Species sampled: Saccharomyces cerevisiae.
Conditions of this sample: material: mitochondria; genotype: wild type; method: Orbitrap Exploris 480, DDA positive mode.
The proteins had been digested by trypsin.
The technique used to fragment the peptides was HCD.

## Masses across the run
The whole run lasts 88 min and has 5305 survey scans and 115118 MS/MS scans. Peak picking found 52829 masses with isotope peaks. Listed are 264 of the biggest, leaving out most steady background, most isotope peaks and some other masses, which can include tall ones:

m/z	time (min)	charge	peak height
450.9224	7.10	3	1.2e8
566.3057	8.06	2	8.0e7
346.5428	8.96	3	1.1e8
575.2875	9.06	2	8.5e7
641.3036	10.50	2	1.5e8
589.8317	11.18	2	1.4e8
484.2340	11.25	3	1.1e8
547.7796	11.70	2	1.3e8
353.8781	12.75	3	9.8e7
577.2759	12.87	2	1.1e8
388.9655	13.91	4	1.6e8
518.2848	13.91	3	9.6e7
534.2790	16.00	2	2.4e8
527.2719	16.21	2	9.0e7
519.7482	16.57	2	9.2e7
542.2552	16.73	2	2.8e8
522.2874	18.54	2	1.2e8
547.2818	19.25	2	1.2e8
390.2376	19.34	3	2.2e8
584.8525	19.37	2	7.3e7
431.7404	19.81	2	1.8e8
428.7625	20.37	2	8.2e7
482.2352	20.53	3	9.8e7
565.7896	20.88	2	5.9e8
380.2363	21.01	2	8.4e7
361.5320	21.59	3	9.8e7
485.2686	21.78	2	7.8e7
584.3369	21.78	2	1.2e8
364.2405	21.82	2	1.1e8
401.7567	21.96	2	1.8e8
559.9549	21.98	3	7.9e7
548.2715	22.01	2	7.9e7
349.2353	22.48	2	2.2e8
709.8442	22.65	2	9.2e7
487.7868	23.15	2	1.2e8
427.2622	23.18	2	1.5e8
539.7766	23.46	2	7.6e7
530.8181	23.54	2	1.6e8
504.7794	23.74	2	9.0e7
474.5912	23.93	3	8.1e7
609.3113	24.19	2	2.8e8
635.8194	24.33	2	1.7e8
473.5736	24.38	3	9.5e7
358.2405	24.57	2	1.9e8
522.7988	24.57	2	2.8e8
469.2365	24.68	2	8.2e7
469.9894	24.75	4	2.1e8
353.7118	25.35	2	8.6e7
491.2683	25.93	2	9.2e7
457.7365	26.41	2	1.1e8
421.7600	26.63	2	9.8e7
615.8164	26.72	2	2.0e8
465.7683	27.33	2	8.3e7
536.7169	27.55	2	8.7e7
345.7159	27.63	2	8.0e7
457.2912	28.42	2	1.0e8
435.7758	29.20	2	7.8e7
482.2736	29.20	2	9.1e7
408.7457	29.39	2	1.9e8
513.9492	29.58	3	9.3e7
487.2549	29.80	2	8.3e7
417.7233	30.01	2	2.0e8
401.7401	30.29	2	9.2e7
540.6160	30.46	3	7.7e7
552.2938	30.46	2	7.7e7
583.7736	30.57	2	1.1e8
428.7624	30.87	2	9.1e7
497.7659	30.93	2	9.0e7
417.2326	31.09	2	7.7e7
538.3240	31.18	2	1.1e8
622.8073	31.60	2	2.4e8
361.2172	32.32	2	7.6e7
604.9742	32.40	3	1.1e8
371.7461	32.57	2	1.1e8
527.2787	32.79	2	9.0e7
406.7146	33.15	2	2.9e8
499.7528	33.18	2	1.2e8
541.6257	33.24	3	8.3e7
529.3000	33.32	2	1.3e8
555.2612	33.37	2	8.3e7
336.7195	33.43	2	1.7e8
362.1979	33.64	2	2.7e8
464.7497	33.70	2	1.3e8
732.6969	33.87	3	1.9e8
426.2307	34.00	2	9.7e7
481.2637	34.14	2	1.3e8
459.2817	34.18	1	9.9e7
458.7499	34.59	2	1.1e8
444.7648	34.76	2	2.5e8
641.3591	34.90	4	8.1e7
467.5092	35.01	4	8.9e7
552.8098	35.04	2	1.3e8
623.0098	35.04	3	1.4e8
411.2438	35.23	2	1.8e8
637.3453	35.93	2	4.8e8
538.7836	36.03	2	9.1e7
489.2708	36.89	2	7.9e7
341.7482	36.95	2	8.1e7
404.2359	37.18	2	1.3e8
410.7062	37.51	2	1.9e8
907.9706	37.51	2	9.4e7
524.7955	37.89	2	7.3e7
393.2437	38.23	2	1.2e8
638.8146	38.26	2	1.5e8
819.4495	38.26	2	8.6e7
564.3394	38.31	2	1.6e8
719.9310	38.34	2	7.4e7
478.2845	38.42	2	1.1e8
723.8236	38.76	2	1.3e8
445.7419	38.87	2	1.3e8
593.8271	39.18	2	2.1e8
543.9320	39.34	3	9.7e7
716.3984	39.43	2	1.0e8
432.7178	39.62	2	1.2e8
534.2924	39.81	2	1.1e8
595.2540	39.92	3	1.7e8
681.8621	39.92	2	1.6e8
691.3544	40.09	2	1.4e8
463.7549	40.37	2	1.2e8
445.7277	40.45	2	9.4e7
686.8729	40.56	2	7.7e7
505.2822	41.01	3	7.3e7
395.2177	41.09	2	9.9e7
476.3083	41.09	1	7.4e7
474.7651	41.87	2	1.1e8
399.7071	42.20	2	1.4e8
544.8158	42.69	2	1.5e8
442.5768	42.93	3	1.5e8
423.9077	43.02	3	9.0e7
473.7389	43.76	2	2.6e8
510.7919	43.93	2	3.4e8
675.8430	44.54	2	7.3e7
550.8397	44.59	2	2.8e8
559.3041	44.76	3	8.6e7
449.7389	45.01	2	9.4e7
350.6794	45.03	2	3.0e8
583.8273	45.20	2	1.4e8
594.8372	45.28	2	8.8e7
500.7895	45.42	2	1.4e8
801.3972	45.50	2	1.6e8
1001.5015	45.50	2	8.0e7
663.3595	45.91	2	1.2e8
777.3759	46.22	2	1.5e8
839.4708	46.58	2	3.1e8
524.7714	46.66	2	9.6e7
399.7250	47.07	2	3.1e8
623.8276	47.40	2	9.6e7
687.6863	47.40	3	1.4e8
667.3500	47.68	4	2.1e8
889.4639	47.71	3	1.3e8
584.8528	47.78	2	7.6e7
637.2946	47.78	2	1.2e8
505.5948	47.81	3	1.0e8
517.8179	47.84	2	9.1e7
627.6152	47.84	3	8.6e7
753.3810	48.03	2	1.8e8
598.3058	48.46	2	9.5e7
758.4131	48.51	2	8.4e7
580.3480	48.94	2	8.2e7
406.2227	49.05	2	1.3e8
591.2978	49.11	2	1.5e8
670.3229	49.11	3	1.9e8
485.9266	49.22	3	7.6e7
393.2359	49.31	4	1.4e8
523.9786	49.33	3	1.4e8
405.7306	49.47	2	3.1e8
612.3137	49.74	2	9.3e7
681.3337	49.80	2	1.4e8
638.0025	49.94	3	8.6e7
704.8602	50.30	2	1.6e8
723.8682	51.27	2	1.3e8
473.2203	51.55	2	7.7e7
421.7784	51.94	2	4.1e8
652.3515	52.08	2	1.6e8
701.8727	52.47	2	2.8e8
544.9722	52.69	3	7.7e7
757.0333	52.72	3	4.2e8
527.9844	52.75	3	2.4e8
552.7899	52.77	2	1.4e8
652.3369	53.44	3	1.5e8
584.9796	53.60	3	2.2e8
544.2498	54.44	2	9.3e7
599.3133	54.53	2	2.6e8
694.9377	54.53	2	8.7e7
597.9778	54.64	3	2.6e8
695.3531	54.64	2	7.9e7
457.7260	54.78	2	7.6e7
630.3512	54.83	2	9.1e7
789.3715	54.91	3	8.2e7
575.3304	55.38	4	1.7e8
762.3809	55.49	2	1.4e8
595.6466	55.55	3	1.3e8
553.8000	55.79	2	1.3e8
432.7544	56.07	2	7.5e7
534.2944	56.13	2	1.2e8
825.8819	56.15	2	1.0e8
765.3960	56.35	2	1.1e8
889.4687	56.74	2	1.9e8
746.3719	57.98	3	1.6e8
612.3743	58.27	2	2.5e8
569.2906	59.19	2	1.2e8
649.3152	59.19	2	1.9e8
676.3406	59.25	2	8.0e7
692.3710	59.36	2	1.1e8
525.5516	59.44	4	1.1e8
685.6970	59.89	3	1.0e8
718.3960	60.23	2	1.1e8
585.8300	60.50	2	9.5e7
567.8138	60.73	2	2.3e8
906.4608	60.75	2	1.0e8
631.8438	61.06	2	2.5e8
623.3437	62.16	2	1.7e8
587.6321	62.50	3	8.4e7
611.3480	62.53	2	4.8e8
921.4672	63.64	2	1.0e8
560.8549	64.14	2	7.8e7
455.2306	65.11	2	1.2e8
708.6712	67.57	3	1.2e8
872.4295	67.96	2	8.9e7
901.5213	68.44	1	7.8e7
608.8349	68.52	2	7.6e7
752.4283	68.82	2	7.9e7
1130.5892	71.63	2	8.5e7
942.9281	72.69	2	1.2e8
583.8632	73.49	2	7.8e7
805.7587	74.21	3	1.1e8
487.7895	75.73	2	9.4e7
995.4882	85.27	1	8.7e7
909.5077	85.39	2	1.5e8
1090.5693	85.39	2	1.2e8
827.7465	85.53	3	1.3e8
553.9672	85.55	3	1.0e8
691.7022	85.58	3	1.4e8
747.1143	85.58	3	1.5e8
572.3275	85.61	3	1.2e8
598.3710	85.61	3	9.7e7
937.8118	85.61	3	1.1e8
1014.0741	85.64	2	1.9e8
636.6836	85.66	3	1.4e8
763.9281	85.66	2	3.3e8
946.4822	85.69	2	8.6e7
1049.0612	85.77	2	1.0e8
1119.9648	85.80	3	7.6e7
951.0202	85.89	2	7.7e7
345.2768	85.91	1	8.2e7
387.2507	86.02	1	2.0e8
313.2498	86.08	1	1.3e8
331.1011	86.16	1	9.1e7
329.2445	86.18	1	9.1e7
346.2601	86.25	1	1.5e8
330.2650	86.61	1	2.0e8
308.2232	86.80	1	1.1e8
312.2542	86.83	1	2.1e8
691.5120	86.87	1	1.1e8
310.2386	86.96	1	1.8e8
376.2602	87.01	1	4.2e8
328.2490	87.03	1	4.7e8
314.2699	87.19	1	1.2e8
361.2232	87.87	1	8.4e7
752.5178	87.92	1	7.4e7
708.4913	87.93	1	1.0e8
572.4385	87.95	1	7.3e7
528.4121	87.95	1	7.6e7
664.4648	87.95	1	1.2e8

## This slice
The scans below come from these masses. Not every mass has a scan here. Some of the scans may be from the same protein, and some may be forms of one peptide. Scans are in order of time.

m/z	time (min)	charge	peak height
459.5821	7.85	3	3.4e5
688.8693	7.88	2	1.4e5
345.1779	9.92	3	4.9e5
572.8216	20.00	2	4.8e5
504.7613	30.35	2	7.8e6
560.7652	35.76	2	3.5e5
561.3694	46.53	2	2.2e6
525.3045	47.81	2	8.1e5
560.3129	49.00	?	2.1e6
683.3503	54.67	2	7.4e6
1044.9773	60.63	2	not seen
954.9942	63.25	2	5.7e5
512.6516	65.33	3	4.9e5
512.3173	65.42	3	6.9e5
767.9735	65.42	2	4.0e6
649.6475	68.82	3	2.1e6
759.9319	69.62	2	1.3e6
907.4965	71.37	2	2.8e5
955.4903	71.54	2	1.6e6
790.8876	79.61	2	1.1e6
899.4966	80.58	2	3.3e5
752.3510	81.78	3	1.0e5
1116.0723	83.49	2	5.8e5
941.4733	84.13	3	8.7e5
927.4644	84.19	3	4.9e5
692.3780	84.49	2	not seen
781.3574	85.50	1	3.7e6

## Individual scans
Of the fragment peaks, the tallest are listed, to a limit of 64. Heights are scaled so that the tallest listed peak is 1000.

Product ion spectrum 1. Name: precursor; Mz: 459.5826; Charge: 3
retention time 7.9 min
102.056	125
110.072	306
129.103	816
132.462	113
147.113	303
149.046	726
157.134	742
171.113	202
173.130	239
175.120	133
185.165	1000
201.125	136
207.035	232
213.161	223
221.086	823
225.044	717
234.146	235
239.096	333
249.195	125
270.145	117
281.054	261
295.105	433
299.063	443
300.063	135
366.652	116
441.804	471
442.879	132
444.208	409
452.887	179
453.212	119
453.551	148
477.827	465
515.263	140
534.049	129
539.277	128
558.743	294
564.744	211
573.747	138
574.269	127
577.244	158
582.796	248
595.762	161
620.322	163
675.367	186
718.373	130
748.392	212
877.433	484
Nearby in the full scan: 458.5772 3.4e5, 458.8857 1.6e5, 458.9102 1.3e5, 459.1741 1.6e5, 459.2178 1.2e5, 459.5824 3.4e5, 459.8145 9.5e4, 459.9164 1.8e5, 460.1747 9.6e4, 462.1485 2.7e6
Best match: IVSSIEQKEESK
Certainty: near certain, 99%
Protein: Protein BMH2 (BMH2, P34730) (or a close relative)
Matched peaks: a2 (185.165), y1-H2O (129.103), y7 (877.433), y1 (147.113), y10 2+ (582.796), y2 (234.146), b2 (213.161), y6 (748.392), y5 (620.322), y9 2+ (539.277), y10-NH3 2+ (574.269), Imm-E (102.056)

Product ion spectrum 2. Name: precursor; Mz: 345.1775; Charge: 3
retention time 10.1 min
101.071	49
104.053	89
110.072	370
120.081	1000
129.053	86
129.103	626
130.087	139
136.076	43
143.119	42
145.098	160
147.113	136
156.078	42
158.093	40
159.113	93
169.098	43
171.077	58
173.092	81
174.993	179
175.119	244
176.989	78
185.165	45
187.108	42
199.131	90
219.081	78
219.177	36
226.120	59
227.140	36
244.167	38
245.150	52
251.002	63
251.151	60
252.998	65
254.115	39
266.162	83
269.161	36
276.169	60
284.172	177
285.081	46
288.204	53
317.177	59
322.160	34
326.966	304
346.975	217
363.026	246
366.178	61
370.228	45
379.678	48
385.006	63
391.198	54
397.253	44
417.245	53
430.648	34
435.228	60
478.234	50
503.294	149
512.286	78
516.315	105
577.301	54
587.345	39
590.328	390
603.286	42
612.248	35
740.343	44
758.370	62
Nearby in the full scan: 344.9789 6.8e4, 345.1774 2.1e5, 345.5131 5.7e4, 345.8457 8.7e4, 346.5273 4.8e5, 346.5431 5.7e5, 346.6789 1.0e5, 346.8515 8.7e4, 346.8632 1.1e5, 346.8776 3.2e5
Best match: FKDMDLHK
Certainty: near certain, 99%
Protein: Mitochondrial translation optimization protein 1 (MTO1, P53070)
Matched peaks: Imm-F (120.081), y1-H2O (129.103), Imm-H (110.072), y2 (284.172), y1-NH3 (130.087), y1 (147.113), y3 2+ (199.131), Imm-M (104.053), y2-H2O (266.162), y4 (512.286), DLH internal (366.178), b2 (276.169), b3 (391.198), y6 2+ (379.678), y6-H2O (740.343), y3 (397.253), y5 2+ (322.160)

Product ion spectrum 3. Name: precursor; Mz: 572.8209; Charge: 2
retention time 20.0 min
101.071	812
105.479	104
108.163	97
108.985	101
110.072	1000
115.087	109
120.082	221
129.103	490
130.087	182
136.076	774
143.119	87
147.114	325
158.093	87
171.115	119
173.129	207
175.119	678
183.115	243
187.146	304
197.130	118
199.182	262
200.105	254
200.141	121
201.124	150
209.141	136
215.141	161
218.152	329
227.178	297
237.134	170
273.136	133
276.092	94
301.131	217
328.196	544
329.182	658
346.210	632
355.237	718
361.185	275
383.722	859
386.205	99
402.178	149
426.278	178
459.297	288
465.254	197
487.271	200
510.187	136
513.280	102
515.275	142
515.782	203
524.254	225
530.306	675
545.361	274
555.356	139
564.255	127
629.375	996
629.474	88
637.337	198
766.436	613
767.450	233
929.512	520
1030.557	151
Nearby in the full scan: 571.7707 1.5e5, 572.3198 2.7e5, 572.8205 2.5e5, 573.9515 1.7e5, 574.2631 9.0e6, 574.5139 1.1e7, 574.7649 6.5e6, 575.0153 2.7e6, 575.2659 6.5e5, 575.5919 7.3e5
Best match: none found

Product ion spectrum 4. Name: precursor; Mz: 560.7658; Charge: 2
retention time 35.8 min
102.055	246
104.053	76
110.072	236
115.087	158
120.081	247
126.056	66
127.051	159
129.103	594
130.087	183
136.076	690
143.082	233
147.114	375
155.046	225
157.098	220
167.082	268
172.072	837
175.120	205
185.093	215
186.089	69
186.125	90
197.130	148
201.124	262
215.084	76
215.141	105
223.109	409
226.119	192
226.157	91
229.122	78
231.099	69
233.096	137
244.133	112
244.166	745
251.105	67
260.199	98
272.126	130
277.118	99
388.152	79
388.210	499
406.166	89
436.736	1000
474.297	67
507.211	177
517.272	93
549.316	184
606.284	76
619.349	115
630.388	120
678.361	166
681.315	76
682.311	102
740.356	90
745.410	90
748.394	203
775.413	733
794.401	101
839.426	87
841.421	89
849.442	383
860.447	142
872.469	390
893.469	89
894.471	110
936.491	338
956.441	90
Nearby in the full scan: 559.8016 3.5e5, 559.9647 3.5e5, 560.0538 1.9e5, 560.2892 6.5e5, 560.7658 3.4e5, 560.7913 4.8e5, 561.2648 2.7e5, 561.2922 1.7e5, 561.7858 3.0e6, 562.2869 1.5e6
Best match: EMDDGVDVLK
Certainty: very likely, 90%
Protein: Isocitrate lyase (ICL1, P28240)
Matched peaks: y1-H2O (129.103), y1 (147.114), a1 (102.055), y1-NH3 (130.087), y8 (860.447), a2 (233.096), y6 (630.388), y2 (260.199), y7 (745.410), Imm-M (104.053), y4 (474.297)

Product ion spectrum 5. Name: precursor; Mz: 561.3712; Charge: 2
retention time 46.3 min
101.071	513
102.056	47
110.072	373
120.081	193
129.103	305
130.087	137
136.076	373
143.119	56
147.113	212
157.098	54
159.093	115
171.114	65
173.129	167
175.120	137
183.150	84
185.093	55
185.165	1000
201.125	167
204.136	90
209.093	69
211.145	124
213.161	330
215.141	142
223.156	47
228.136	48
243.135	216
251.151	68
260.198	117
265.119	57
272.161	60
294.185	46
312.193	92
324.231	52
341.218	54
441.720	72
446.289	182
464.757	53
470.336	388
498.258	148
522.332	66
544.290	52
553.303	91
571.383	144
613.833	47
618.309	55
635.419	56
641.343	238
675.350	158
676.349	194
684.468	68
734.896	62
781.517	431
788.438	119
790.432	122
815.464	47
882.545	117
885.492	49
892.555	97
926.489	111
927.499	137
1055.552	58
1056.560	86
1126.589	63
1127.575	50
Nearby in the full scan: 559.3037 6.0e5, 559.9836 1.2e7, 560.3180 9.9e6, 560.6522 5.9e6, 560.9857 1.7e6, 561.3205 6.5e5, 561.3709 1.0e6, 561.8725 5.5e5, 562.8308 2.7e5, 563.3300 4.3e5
Best match: LVQPITPIIK
Certainty: near certain, 99%
Protein: Cytochrome c oxidase assembly protein COX18, mitochondrial (COX18, P53239)
Matched peaks: a2 (185.165), Imm-Q (101.071), y7 (781.517), y4 (470.336), b2 (213.161), y1-H2O (129.103), y1 (147.113), y8-H2O 2+ (446.289), y5 (571.383), y1-NH3 (130.087), y2 (260.198), y8-NH3 (892.555), PIT internal (312.193), y6 (684.468), PITPI internal (522.332), PITPII internal (635.419), b3 (341.218), PII internal (324.231), PIT-H2O internal (294.185)

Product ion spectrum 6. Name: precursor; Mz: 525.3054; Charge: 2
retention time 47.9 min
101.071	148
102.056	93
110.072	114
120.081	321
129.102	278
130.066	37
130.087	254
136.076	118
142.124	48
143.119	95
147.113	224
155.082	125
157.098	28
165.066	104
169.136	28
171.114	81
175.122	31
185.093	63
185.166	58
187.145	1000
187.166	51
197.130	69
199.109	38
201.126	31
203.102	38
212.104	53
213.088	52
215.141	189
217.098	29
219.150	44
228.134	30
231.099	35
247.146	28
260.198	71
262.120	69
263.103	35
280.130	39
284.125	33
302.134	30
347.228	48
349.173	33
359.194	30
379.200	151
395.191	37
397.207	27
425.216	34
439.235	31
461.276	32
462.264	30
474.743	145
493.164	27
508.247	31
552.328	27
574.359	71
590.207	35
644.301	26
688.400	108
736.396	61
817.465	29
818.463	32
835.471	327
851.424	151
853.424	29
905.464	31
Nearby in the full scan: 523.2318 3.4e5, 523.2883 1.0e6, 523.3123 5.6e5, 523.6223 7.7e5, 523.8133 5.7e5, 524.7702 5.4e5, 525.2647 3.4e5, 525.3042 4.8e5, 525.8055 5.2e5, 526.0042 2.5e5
Best match: TIFNLNTVK
Certainty: near certain, 99%
Protein: Cytochrome c oxidase subunit 1 (COX1, P00401)
Matched peaks: a2 (187.145), y7 (835.471), Imm-F (120.081), y1-H2O (129.102), y1-NH3 (130.087), y1 (147.113), b2 (215.141), y6 (688.400), y5 (574.359), FN internal (262.120), b2-H2O (197.130), y3 (347.228), y4 (461.276), TV internal (201.126), NL internal (228.134), y7-H2O (817.465)

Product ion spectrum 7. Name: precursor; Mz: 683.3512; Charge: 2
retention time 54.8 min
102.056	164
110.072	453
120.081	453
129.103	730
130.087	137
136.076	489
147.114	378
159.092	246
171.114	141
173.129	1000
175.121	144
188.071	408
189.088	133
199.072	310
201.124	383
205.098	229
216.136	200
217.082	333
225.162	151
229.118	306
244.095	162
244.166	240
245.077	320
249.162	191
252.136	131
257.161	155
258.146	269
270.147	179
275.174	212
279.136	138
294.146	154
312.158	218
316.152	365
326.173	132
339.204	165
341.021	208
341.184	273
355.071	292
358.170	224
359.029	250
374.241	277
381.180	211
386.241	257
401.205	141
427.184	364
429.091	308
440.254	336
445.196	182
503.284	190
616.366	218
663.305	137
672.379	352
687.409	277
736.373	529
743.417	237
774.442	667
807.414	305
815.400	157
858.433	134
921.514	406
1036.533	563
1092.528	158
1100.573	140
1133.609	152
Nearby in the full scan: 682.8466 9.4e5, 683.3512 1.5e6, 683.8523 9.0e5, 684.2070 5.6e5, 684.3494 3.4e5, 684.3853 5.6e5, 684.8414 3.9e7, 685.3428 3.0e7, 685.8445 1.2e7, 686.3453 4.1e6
Best match: ESIDFSALEVQK
Certainty: near certain, 99%
Protein: Mitochondrial translation optimization protein 1 (MTO1, P53070)
Matched peaks: y1-H2O (129.103), y7 (774.442), y9 (1036.533), Imm-F (120.081), y8 (921.514), y1 (147.114), SID internal (316.152), b4-H2O (427.184), b2 (217.082), b2-H2O (199.072), y3 (374.241), y6 (687.409), y2-NH3 (258.146), b3-H2O (312.158), y5 (616.366), y2 (275.174), y4 (503.284), b4 (445.196), a1 (102.056), y2-H2O (257.161), SALE internal (401.205), y1-NH3 (130.087), a2 (189.088)

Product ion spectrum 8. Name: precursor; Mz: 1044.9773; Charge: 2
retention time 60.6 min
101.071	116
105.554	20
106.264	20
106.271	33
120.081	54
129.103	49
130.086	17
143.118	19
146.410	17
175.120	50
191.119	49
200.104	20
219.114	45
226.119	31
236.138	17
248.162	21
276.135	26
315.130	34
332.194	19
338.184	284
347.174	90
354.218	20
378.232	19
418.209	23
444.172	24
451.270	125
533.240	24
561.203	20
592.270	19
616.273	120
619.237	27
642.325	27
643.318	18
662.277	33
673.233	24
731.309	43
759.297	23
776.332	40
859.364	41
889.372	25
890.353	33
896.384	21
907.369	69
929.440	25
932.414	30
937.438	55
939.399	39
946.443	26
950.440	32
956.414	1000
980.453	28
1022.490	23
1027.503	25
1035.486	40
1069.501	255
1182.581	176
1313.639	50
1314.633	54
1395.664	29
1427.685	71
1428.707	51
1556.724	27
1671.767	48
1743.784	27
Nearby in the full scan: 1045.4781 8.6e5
Best match: AFQADENMLLPQDYDYR
Certainty: near certain, 99%
Protein: Mitochondrial translation optimization protein 1 (MTO1, P53070)
Matched peaks: y7 (956.414), y2 (338.184), y8 (1069.501), y9 (1182.581), y4 (616.273), Imm-Q (101.071), b3 (347.174), y11 (1427.685), b8 (907.369), y10 isotope (1314.633), Imm-F (120.081), y1 (175.120), y10 (1313.639), a2 (191.119), y13 (1671.767), b2 (219.114), y5 (731.309), y6 (859.364), b7 (776.332), y7-NH3 (939.399), QAD internal (315.130), b6 (662.277), b8-NH3 (890.353), PQ internal (226.119), y12 (1556.724), PQDYD internal (619.237), FQ internal (276.135), b8-H2O (889.372), b5 (533.240), b7-NH3 (759.297), b4 (418.209), QA internal (200.104)

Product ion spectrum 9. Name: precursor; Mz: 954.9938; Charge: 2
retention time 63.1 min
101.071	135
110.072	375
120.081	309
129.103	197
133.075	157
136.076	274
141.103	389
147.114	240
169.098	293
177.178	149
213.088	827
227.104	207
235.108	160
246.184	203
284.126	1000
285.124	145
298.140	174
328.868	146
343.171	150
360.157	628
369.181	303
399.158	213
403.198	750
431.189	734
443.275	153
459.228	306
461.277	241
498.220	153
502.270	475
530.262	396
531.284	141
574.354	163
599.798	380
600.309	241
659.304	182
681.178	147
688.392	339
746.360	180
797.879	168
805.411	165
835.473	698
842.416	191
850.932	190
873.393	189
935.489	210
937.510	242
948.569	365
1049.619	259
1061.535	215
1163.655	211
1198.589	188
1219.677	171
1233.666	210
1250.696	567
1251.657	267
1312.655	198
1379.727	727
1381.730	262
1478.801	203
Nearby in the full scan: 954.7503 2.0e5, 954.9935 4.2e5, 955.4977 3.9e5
Relative to scan 6, this peptide measures about 859.38 Da heavier. Shared peaks include scan 6's y1, y4, y5, y6 and y7.
Best match: APDFVESNTIFNLNTVK
Certainty: near certain, 99%
Protein: Cytochrome c oxidase subunit 1 (COX1, P00401)
Matched peaks: b3 (284.126), PD internal (213.088), a4 (403.198), b4 (431.189), y12 (1379.727), y7 (835.473), PDF internal (360.157), y11 (1250.696), a5 (502.270), b5 (530.262), a2 (141.103), y8 (948.569), y6 (688.392), Imm-F (120.081), PDFV internal (459.228), b2 (169.098), y9 (1049.619), y4 (461.277), y1 (147.114), y10 (1163.655), y11-NH3 (1233.666), y13 (1478.801), y2 (246.184), y1-H2O (129.103), b6 (659.304), y5 (574.354)

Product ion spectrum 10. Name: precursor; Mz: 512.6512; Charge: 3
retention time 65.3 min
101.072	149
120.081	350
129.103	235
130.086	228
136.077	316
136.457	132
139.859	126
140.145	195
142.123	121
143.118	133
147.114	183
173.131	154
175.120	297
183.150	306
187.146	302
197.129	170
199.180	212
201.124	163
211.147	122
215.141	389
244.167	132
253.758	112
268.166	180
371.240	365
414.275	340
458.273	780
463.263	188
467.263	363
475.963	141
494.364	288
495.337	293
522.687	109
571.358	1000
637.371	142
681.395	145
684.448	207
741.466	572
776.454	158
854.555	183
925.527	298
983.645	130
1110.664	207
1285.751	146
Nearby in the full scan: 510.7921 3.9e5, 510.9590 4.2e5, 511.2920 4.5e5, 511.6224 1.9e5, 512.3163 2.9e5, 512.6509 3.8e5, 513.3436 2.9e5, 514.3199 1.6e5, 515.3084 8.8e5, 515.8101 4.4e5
Best match: LTPIGAQLGIISPVR isolated at M+1
Certainty: near certain, 99%
Protein: Mitochondrial translation optimization protein 1 (MTO1, P53070)
Matched peaks: y5 (571.358), y4 (458.273), y7 (741.466), b2 (215.141), y3 (371.240), PIGAQ internal (467.263), PI-CO internal (183.150), a2 (187.146), y1 (175.120), y6 (684.448), y11 (1110.664), y8 (854.555), PIG internal (268.166), b2-H2O (197.129), IS internal (201.124), IS-CO internal (173.131), Imm-Q (101.072), b7 (681.395), PI internal (211.147)

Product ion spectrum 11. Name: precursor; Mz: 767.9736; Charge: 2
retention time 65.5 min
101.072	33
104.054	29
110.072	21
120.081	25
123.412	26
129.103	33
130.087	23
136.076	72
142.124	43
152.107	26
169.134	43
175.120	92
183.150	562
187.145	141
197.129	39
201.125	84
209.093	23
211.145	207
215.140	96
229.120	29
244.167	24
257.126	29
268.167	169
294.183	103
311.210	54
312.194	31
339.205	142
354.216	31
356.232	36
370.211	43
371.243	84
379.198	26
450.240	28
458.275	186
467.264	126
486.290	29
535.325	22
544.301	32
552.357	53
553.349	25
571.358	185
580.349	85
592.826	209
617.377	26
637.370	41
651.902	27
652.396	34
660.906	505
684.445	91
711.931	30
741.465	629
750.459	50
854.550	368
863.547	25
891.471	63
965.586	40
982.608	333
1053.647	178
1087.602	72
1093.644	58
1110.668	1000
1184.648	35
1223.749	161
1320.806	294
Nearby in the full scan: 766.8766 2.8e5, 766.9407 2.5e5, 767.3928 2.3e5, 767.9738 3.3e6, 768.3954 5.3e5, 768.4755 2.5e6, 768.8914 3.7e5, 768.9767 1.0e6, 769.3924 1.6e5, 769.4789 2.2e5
Best match: LTPIGAQLGIISPVR
Certainty: near certain, 99%
Protein: Mitochondrial translation optimization protein 1 (MTO1, P53070)
Matched peaks: y11 (1110.668), y7 (741.465), PI-CO internal (183.150), y13 2+ (660.906), y8 (854.550), y9 (982.608), y13 (1320.806), PI internal (211.145), y4 (458.275), y5 (571.358), y10 (1053.647), PIG internal (268.167), y12 (1223.749), PIGA internal (339.205), a2 (187.145), PIGAQ internal (467.264), b3-H2O (294.183), b2 (215.140), y1 (175.120), y6 (684.445), PIGAQL internal (580.349), IS internal (201.125), y3 (371.243), y11-NH3 (1093.644), IGAQ internal (370.211), y9-NH3 (965.586), b2-H2O (197.129), y13-NH3 2+ (652.396), Imm-Q (101.072), y3-NH3 (354.216), b3 (312.194), GAQ internal (257.126), y13-H2O 2+ (651.902), y5-H2O (553.349), b6-H2O (535.325)

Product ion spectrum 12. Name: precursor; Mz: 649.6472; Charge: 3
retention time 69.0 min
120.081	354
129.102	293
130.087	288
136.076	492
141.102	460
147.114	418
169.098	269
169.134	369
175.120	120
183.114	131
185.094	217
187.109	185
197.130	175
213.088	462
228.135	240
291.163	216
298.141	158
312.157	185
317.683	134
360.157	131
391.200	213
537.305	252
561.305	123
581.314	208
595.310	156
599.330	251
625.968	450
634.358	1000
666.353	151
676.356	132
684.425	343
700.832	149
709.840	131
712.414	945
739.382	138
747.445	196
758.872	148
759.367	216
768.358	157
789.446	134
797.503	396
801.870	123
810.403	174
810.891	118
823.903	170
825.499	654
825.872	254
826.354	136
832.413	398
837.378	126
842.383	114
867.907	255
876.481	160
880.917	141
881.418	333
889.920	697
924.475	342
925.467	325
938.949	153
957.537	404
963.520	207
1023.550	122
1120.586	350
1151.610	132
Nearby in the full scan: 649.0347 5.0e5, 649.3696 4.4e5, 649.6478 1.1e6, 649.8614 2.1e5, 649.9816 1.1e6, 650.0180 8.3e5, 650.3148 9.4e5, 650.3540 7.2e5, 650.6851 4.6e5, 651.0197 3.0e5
Best match: APDFVESNTIFNLNTVK + a calcium ion in place of two protons (+37.947 Da) (site open)
Certainty: long shot, 25%
Other contenders: none of these (likely, 75%)
Protein: Cytochrome c oxidase subunit 1 (COX1, P00401), if the peptide is right
Matched peaks: y15 2+ (889.920), a2 (141.102), y16 3+ (625.968), y1 (147.114), y14 2+ (832.413), Imm-F (120.081), y15-NH3 2+ (881.418), y1-H2O (129.102), y1-NH3 (130.087), b2 (169.098), y13 2+ isotope (759.367), y14-NH3 2+ (823.903), y12-NH3 2+ (700.832), y13 2+ (758.872), y15-H2O 2+ (880.917), PDF internal (360.157)

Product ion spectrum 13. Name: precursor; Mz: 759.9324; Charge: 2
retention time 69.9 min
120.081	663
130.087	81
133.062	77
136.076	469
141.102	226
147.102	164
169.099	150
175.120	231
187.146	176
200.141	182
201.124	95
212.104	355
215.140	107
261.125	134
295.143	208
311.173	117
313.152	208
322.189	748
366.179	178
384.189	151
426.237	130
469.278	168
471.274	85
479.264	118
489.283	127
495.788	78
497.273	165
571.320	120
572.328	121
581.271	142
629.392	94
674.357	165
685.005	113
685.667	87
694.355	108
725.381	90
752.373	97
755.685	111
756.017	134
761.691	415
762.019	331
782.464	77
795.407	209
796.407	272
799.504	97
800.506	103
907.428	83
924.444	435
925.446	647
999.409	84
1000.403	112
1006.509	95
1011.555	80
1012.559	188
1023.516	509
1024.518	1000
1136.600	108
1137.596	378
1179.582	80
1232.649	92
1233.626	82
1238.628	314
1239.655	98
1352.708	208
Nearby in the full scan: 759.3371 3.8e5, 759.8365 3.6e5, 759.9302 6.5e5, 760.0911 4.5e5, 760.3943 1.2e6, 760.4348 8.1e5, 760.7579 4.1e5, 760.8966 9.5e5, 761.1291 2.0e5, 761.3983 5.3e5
Best match: none found

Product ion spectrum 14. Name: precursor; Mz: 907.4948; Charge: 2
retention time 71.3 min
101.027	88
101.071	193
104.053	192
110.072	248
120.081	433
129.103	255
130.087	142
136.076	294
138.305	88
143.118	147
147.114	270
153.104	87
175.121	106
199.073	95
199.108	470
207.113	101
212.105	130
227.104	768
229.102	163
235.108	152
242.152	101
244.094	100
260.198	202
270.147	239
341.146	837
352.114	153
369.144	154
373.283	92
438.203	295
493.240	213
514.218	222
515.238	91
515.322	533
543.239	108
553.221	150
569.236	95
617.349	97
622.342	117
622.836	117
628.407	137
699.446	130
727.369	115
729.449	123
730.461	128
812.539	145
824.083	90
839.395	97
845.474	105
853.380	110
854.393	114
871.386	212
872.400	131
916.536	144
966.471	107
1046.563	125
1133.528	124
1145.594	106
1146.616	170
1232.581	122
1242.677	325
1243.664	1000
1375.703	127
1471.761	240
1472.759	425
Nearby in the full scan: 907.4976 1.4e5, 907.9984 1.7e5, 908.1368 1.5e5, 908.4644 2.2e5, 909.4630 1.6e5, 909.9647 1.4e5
Best match: AYFTSATM[Oxidation]IIAIPTGIK
Certainty: very likely, 90%
Protein: Cytochrome c oxidase subunit 1 (COX1, P00401) (or a close relative)
Matched peaks: y5 (515.322), Imm-F (120.081), Imm-Y (136.076), y1 (147.114), y1-H2O (129.103), y2 (260.198), Imm-M (104.053), b2 (235.108), y1-NH3 (130.087), y6 (628.407), y7 (699.446), a2 (207.113)

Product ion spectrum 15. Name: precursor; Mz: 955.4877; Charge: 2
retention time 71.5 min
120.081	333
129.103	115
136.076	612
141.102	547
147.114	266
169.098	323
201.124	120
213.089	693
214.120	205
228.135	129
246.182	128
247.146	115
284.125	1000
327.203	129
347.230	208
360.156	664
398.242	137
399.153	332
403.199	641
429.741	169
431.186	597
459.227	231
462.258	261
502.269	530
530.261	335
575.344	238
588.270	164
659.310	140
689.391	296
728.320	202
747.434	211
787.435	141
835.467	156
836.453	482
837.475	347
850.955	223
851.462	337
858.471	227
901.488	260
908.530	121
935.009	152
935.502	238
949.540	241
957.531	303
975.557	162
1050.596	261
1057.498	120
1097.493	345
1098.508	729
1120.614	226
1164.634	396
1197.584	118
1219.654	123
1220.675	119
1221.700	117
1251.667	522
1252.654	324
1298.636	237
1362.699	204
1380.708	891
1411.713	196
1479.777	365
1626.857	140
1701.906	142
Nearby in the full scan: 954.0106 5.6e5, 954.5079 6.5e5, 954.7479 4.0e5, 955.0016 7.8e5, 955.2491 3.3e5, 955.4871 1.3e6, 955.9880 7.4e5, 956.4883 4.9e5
Compared with scan 9, this peptide measures about 0.99 Da heavier. Shared peaks include that scan's b2, b3, b5, b6, y1 and y2. Moved by the same mass: scan 9's y4 to 462.258, y5 to 575.344, y6 to 689.391, y7 to 836.453, y8 to 949.540.
Best match: APDFVESNTIFNLN[Deamidated]TVK
Certainty: near certain, 99%
Protein: Cytochrome c oxidase subunit 1 (COX1, P00401)
Matched peaks: b3 (284.125), y12 (1380.708), PD internal (213.089), PDF internal (360.156), a2 (141.102), a5 (502.269), y11 (1251.667), y7 (836.453), y10 (1164.634), y13 (1479.777), b5 (530.261), Imm-F (120.081), b2 (169.098), y6 (689.391), y1 (147.114), y4 (462.258), y9 (1050.596), y8 (949.540), y5 (575.344), PDFV internal (459.227), y3 (347.230), y12-H2O (1362.699), b7-H2O (728.320), PDFVE internal (588.270), y14 (1626.857), b6 (659.310), NL internal (228.135), y2 (246.182), b10-NH3 (1057.498), TV internal (201.124), FV internal (247.146), y1-H2O (129.103)

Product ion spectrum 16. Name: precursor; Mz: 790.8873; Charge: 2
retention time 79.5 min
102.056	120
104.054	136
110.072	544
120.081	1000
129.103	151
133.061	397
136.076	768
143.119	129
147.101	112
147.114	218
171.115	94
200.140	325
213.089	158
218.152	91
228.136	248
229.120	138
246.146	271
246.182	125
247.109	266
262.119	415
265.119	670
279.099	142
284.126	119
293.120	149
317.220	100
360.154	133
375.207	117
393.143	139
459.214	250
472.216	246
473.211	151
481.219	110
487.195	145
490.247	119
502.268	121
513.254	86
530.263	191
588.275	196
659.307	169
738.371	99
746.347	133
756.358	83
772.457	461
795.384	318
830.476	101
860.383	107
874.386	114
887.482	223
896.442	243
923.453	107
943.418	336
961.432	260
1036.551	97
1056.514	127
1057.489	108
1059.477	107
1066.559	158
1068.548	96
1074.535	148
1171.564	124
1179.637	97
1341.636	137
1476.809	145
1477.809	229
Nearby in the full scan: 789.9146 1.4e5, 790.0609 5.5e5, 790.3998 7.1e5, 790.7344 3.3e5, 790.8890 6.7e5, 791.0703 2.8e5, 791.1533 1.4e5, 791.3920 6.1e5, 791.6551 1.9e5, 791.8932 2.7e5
Relative to scan 9, this peptide measures about 328.21 Da lighter. The peaks in common include scan 9's b3, b5 and b6. Shifted by that mass: that scan's y4 to 133.061 (y1 here), y5 to 246.146 (y2 here).
Best match: APDFVESNTIFNLN
Certainty: near certain, 99%
Protein: Cytochrome c oxidase subunit 1 (COX1, P00401)
Matched peaks: Imm-F (120.081), y1 (133.061), b9-H2O (943.418), y2 (246.146), b9 (961.432), y2-H2O (228.136), b5 (530.263), b6 (659.307), y2-NH3 (229.120), b7 (746.347), b10-H2O (1056.514), a5 (502.268), Imm-E (102.056), b3 (284.126), IFN internal (375.207), b10-NH3 (1057.489), b8 (860.383)

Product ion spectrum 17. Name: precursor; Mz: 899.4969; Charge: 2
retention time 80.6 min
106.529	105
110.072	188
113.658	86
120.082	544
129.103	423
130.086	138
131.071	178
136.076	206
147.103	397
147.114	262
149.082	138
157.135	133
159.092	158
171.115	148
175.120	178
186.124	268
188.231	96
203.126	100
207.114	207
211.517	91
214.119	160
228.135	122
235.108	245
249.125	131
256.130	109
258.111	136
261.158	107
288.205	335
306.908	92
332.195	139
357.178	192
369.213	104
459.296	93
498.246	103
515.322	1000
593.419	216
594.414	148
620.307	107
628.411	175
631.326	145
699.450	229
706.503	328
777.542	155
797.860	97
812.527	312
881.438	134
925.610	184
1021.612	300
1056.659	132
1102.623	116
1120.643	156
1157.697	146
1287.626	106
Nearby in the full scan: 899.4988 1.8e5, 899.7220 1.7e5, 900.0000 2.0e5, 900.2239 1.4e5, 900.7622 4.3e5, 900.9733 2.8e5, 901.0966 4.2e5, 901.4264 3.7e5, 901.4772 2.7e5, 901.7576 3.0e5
Compared with scan 14, the neutral mass is about 16.00 Da lighter. The peaks in common include that scan's b2, y1, y5, y6 and y7.
Best match: AYFTSATMIIAIPTGIK
Certainty: near certain, 99%
Protein: Cytochrome c oxidase subunit 1 (COX1, P00401) (or a close relative)
Matched peaks: y5 (515.322), Imm-F (120.082), y1-H2O (129.103), y8 (812.527), y1 (147.114), b2 (235.108), y7 (699.450), a2 (207.114), Imm-Y (136.076), y9 (925.610), y6 (628.411), y11 (1157.697), y1-NH3 (130.086), y10 (1056.659), PTG internal (256.130), IPTG internal (369.213)

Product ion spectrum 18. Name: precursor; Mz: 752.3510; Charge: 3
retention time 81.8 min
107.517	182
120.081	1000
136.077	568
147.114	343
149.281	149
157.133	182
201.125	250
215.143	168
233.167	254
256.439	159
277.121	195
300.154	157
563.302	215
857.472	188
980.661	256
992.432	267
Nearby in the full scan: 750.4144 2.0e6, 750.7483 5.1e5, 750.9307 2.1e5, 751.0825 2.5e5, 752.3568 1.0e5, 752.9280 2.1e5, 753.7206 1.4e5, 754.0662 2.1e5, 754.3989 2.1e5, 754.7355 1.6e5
Best match: no peptide assigned

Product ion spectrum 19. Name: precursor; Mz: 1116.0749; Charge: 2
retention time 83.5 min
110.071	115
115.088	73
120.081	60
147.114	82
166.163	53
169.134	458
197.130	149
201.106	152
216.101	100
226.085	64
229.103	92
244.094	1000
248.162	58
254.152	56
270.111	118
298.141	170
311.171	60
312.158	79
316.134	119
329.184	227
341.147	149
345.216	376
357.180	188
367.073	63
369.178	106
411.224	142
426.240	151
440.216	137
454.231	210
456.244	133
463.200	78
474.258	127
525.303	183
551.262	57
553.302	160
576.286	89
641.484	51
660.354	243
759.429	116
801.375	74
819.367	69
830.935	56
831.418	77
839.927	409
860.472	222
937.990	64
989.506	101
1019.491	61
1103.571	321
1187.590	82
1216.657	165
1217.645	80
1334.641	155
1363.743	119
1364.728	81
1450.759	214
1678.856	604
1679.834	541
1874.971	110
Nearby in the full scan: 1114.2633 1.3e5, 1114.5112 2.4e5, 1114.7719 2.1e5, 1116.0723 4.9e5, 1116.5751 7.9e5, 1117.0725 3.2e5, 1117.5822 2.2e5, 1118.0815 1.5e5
Best match: GDALPVPMSFLNETVSVEPTK
Certainty: near certain, 99%
Protein: Mitochondrial translation optimization protein 1 (MTO1, P53070)
Matched peaks: b3 (244.094), y15 (1678.856), PV-CO internal (169.134), y15 2+ (839.927), y3 (345.216), y10 (1103.571), y6 (660.354), a4 (329.184), y8 (860.472), y13 (1450.759), b5 (454.231), b4 (357.180), a6 (525.303), y11 (1216.657), b6 (553.302), PM-CO internal (201.106), a5 (426.240), PV internal (197.130), y4-H2O (456.244), y4 (474.258), PMS internal (316.134), y12 (1363.743), y7 (759.429), y17 (1874.971), y9 (989.506), a3 (216.101), PM internal (229.103), PMSFL internal (576.286), y1 (147.114), y15-NH3 2+ (831.418), y17 2+ (937.990), b3-H2O (226.085), Imm-F (120.081), y2 (248.162), y15-H2O 2+ (830.935)

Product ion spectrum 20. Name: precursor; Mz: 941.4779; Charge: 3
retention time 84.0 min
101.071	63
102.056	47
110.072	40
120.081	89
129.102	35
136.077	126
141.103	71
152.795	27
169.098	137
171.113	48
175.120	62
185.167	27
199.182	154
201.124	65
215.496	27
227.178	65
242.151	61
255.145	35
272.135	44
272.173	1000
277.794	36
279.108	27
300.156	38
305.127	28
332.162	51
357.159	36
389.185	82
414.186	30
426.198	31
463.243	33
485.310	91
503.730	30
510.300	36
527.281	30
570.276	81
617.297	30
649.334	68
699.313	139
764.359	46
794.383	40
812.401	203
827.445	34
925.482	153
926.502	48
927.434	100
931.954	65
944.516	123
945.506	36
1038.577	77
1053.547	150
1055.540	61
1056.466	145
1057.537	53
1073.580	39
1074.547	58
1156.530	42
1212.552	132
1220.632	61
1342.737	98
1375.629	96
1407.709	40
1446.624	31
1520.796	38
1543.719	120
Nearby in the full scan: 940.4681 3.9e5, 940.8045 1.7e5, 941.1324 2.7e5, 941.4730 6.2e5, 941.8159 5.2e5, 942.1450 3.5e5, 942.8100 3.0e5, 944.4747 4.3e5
Best match: LIPGMANVEILQPAYGVEYDYVDPR
Certainty: near certain, 99%
Protein: Mitochondrial translation optimization protein 1 (MTO1, P53070)
Matched peaks: y2 (272.173), a2 (199.182), b9 (925.482), y8 (1056.466), PA internal (169.098), y10 (1212.552), Imm-Y (136.077), y13 (1543.719), y7 (927.434), y11 (1375.629), PAYG internal (389.185), PGMANV internal (570.276), b10 (1038.577), PA-CO internal (141.103), y5 (649.334), b2 (227.178), Imm-Q (101.071), y1 (175.120), LQ internal (242.151), PAY internal (332.162), Imm-E (102.056), y6 (764.359), PGMA internal (357.159), y2-NH3 (255.145), PAYGVE internal (617.297)

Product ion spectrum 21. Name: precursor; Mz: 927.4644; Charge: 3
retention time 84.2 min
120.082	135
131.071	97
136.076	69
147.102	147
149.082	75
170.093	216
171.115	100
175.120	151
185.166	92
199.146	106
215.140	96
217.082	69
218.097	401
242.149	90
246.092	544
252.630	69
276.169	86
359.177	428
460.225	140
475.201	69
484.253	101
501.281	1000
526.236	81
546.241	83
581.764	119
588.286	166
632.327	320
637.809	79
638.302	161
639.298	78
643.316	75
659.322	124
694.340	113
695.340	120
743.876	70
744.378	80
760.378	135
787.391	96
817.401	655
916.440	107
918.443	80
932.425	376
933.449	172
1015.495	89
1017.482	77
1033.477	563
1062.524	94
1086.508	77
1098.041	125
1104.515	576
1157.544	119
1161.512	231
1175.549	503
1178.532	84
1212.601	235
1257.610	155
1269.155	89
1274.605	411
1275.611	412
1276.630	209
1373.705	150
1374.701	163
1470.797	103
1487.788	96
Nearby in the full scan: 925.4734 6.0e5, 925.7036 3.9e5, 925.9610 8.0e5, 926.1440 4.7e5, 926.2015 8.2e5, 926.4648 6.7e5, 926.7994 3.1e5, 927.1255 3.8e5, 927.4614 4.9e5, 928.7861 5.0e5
Best match: no confident match

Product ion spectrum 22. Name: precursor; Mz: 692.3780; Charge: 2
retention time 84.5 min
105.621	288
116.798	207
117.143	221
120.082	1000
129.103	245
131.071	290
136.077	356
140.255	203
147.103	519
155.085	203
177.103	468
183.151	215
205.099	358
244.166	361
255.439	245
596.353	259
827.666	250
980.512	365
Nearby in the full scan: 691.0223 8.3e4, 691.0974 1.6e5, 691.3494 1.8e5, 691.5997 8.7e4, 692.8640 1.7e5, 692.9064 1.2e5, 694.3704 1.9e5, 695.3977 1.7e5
Best match: KFVYRPDAYPK
Certainty: long shot, 35%
Other contenders: none of these (likely, 65%)
Protein: Transposon Ty3-G Gag-Pol polyprotein (TY3B-G, Q99315), if the peptide is right
Matched peaks: Imm-F (120.082), y2 (244.166), Imm-Y (136.077), y1-H2O (129.103)

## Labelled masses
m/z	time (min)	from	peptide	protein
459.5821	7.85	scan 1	IVSSIEQKEESK	BMH2 (or a close relative)
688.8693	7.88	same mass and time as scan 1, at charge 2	IVSSIEQKEESK	BMH2 (or a close relative)
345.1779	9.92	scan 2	FKDMDLHK	MTO1
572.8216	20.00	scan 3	unlabelled	-
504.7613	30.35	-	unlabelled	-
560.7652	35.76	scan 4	EMDDGVDVLK	ICL1
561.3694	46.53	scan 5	LVQPITPIIK	COX18
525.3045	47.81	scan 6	TIFNLNTVK	COX1
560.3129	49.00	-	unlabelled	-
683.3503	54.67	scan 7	ESIDFSALEVQK	MTO1
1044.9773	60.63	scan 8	AFQADENMLLPQDYDYR	MTO1
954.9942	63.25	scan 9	APDFVESNTIFNLNTVK	COX1
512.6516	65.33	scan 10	LTPIGAQLGIISPVR isolated at M+1	MTO1
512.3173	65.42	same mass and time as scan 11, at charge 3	LTPIGAQLGIISPVR	MTO1
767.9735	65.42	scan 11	LTPIGAQLGIISPVR	MTO1
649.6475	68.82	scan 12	APDFVESNTIFNLNTVK, carrying a calcium ion in place of two protons (+37.947 Da) at an undetermined site (only a guess)	COX1, if the peptide is right
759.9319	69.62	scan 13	unlabelled	-
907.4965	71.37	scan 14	AYFTSATM[Oxidation]IIAIPTGIK	COX1 (or a close relative)
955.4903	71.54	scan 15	APDFVESNTIFNLN[Deamidated]TVK	COX1
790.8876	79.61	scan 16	APDFVESNTIFNLN	COX1
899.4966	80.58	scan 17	AYFTSATMIIAIPTGIK	COX1 (or a close relative)
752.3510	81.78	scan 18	unlabelled	-
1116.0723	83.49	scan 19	GDALPVPMSFLNETVSVEPTK	MTO1
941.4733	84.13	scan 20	LIPGMANVEILQPAYGVEYDYVDPR	MTO1
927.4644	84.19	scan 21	unlabelled	-
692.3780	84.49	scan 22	KFVYRPDAYPK (only a guess)	TY3B-G, if the peptide is right
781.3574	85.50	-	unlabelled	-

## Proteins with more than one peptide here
- Scans 2, 7, 8, 10, 11, 19 and 20: 6 peptides of Mitochondrial translation optimization protein 1 (MTO1, P53070). These scans cover residues 247-279, 367-391, 489-503, 554-561 and 603-619 of its 669 residues.
- Scans 6, 9, 14, 15, 16 and 17: 4 peptides of Cytochrome c oxidase subunit 1 (COX1, P00401). These scans cover residues 303-319 and 494-510 of its 534 residues. 1 of the peptides could also come from a close relative. Scan 12 may belong here too.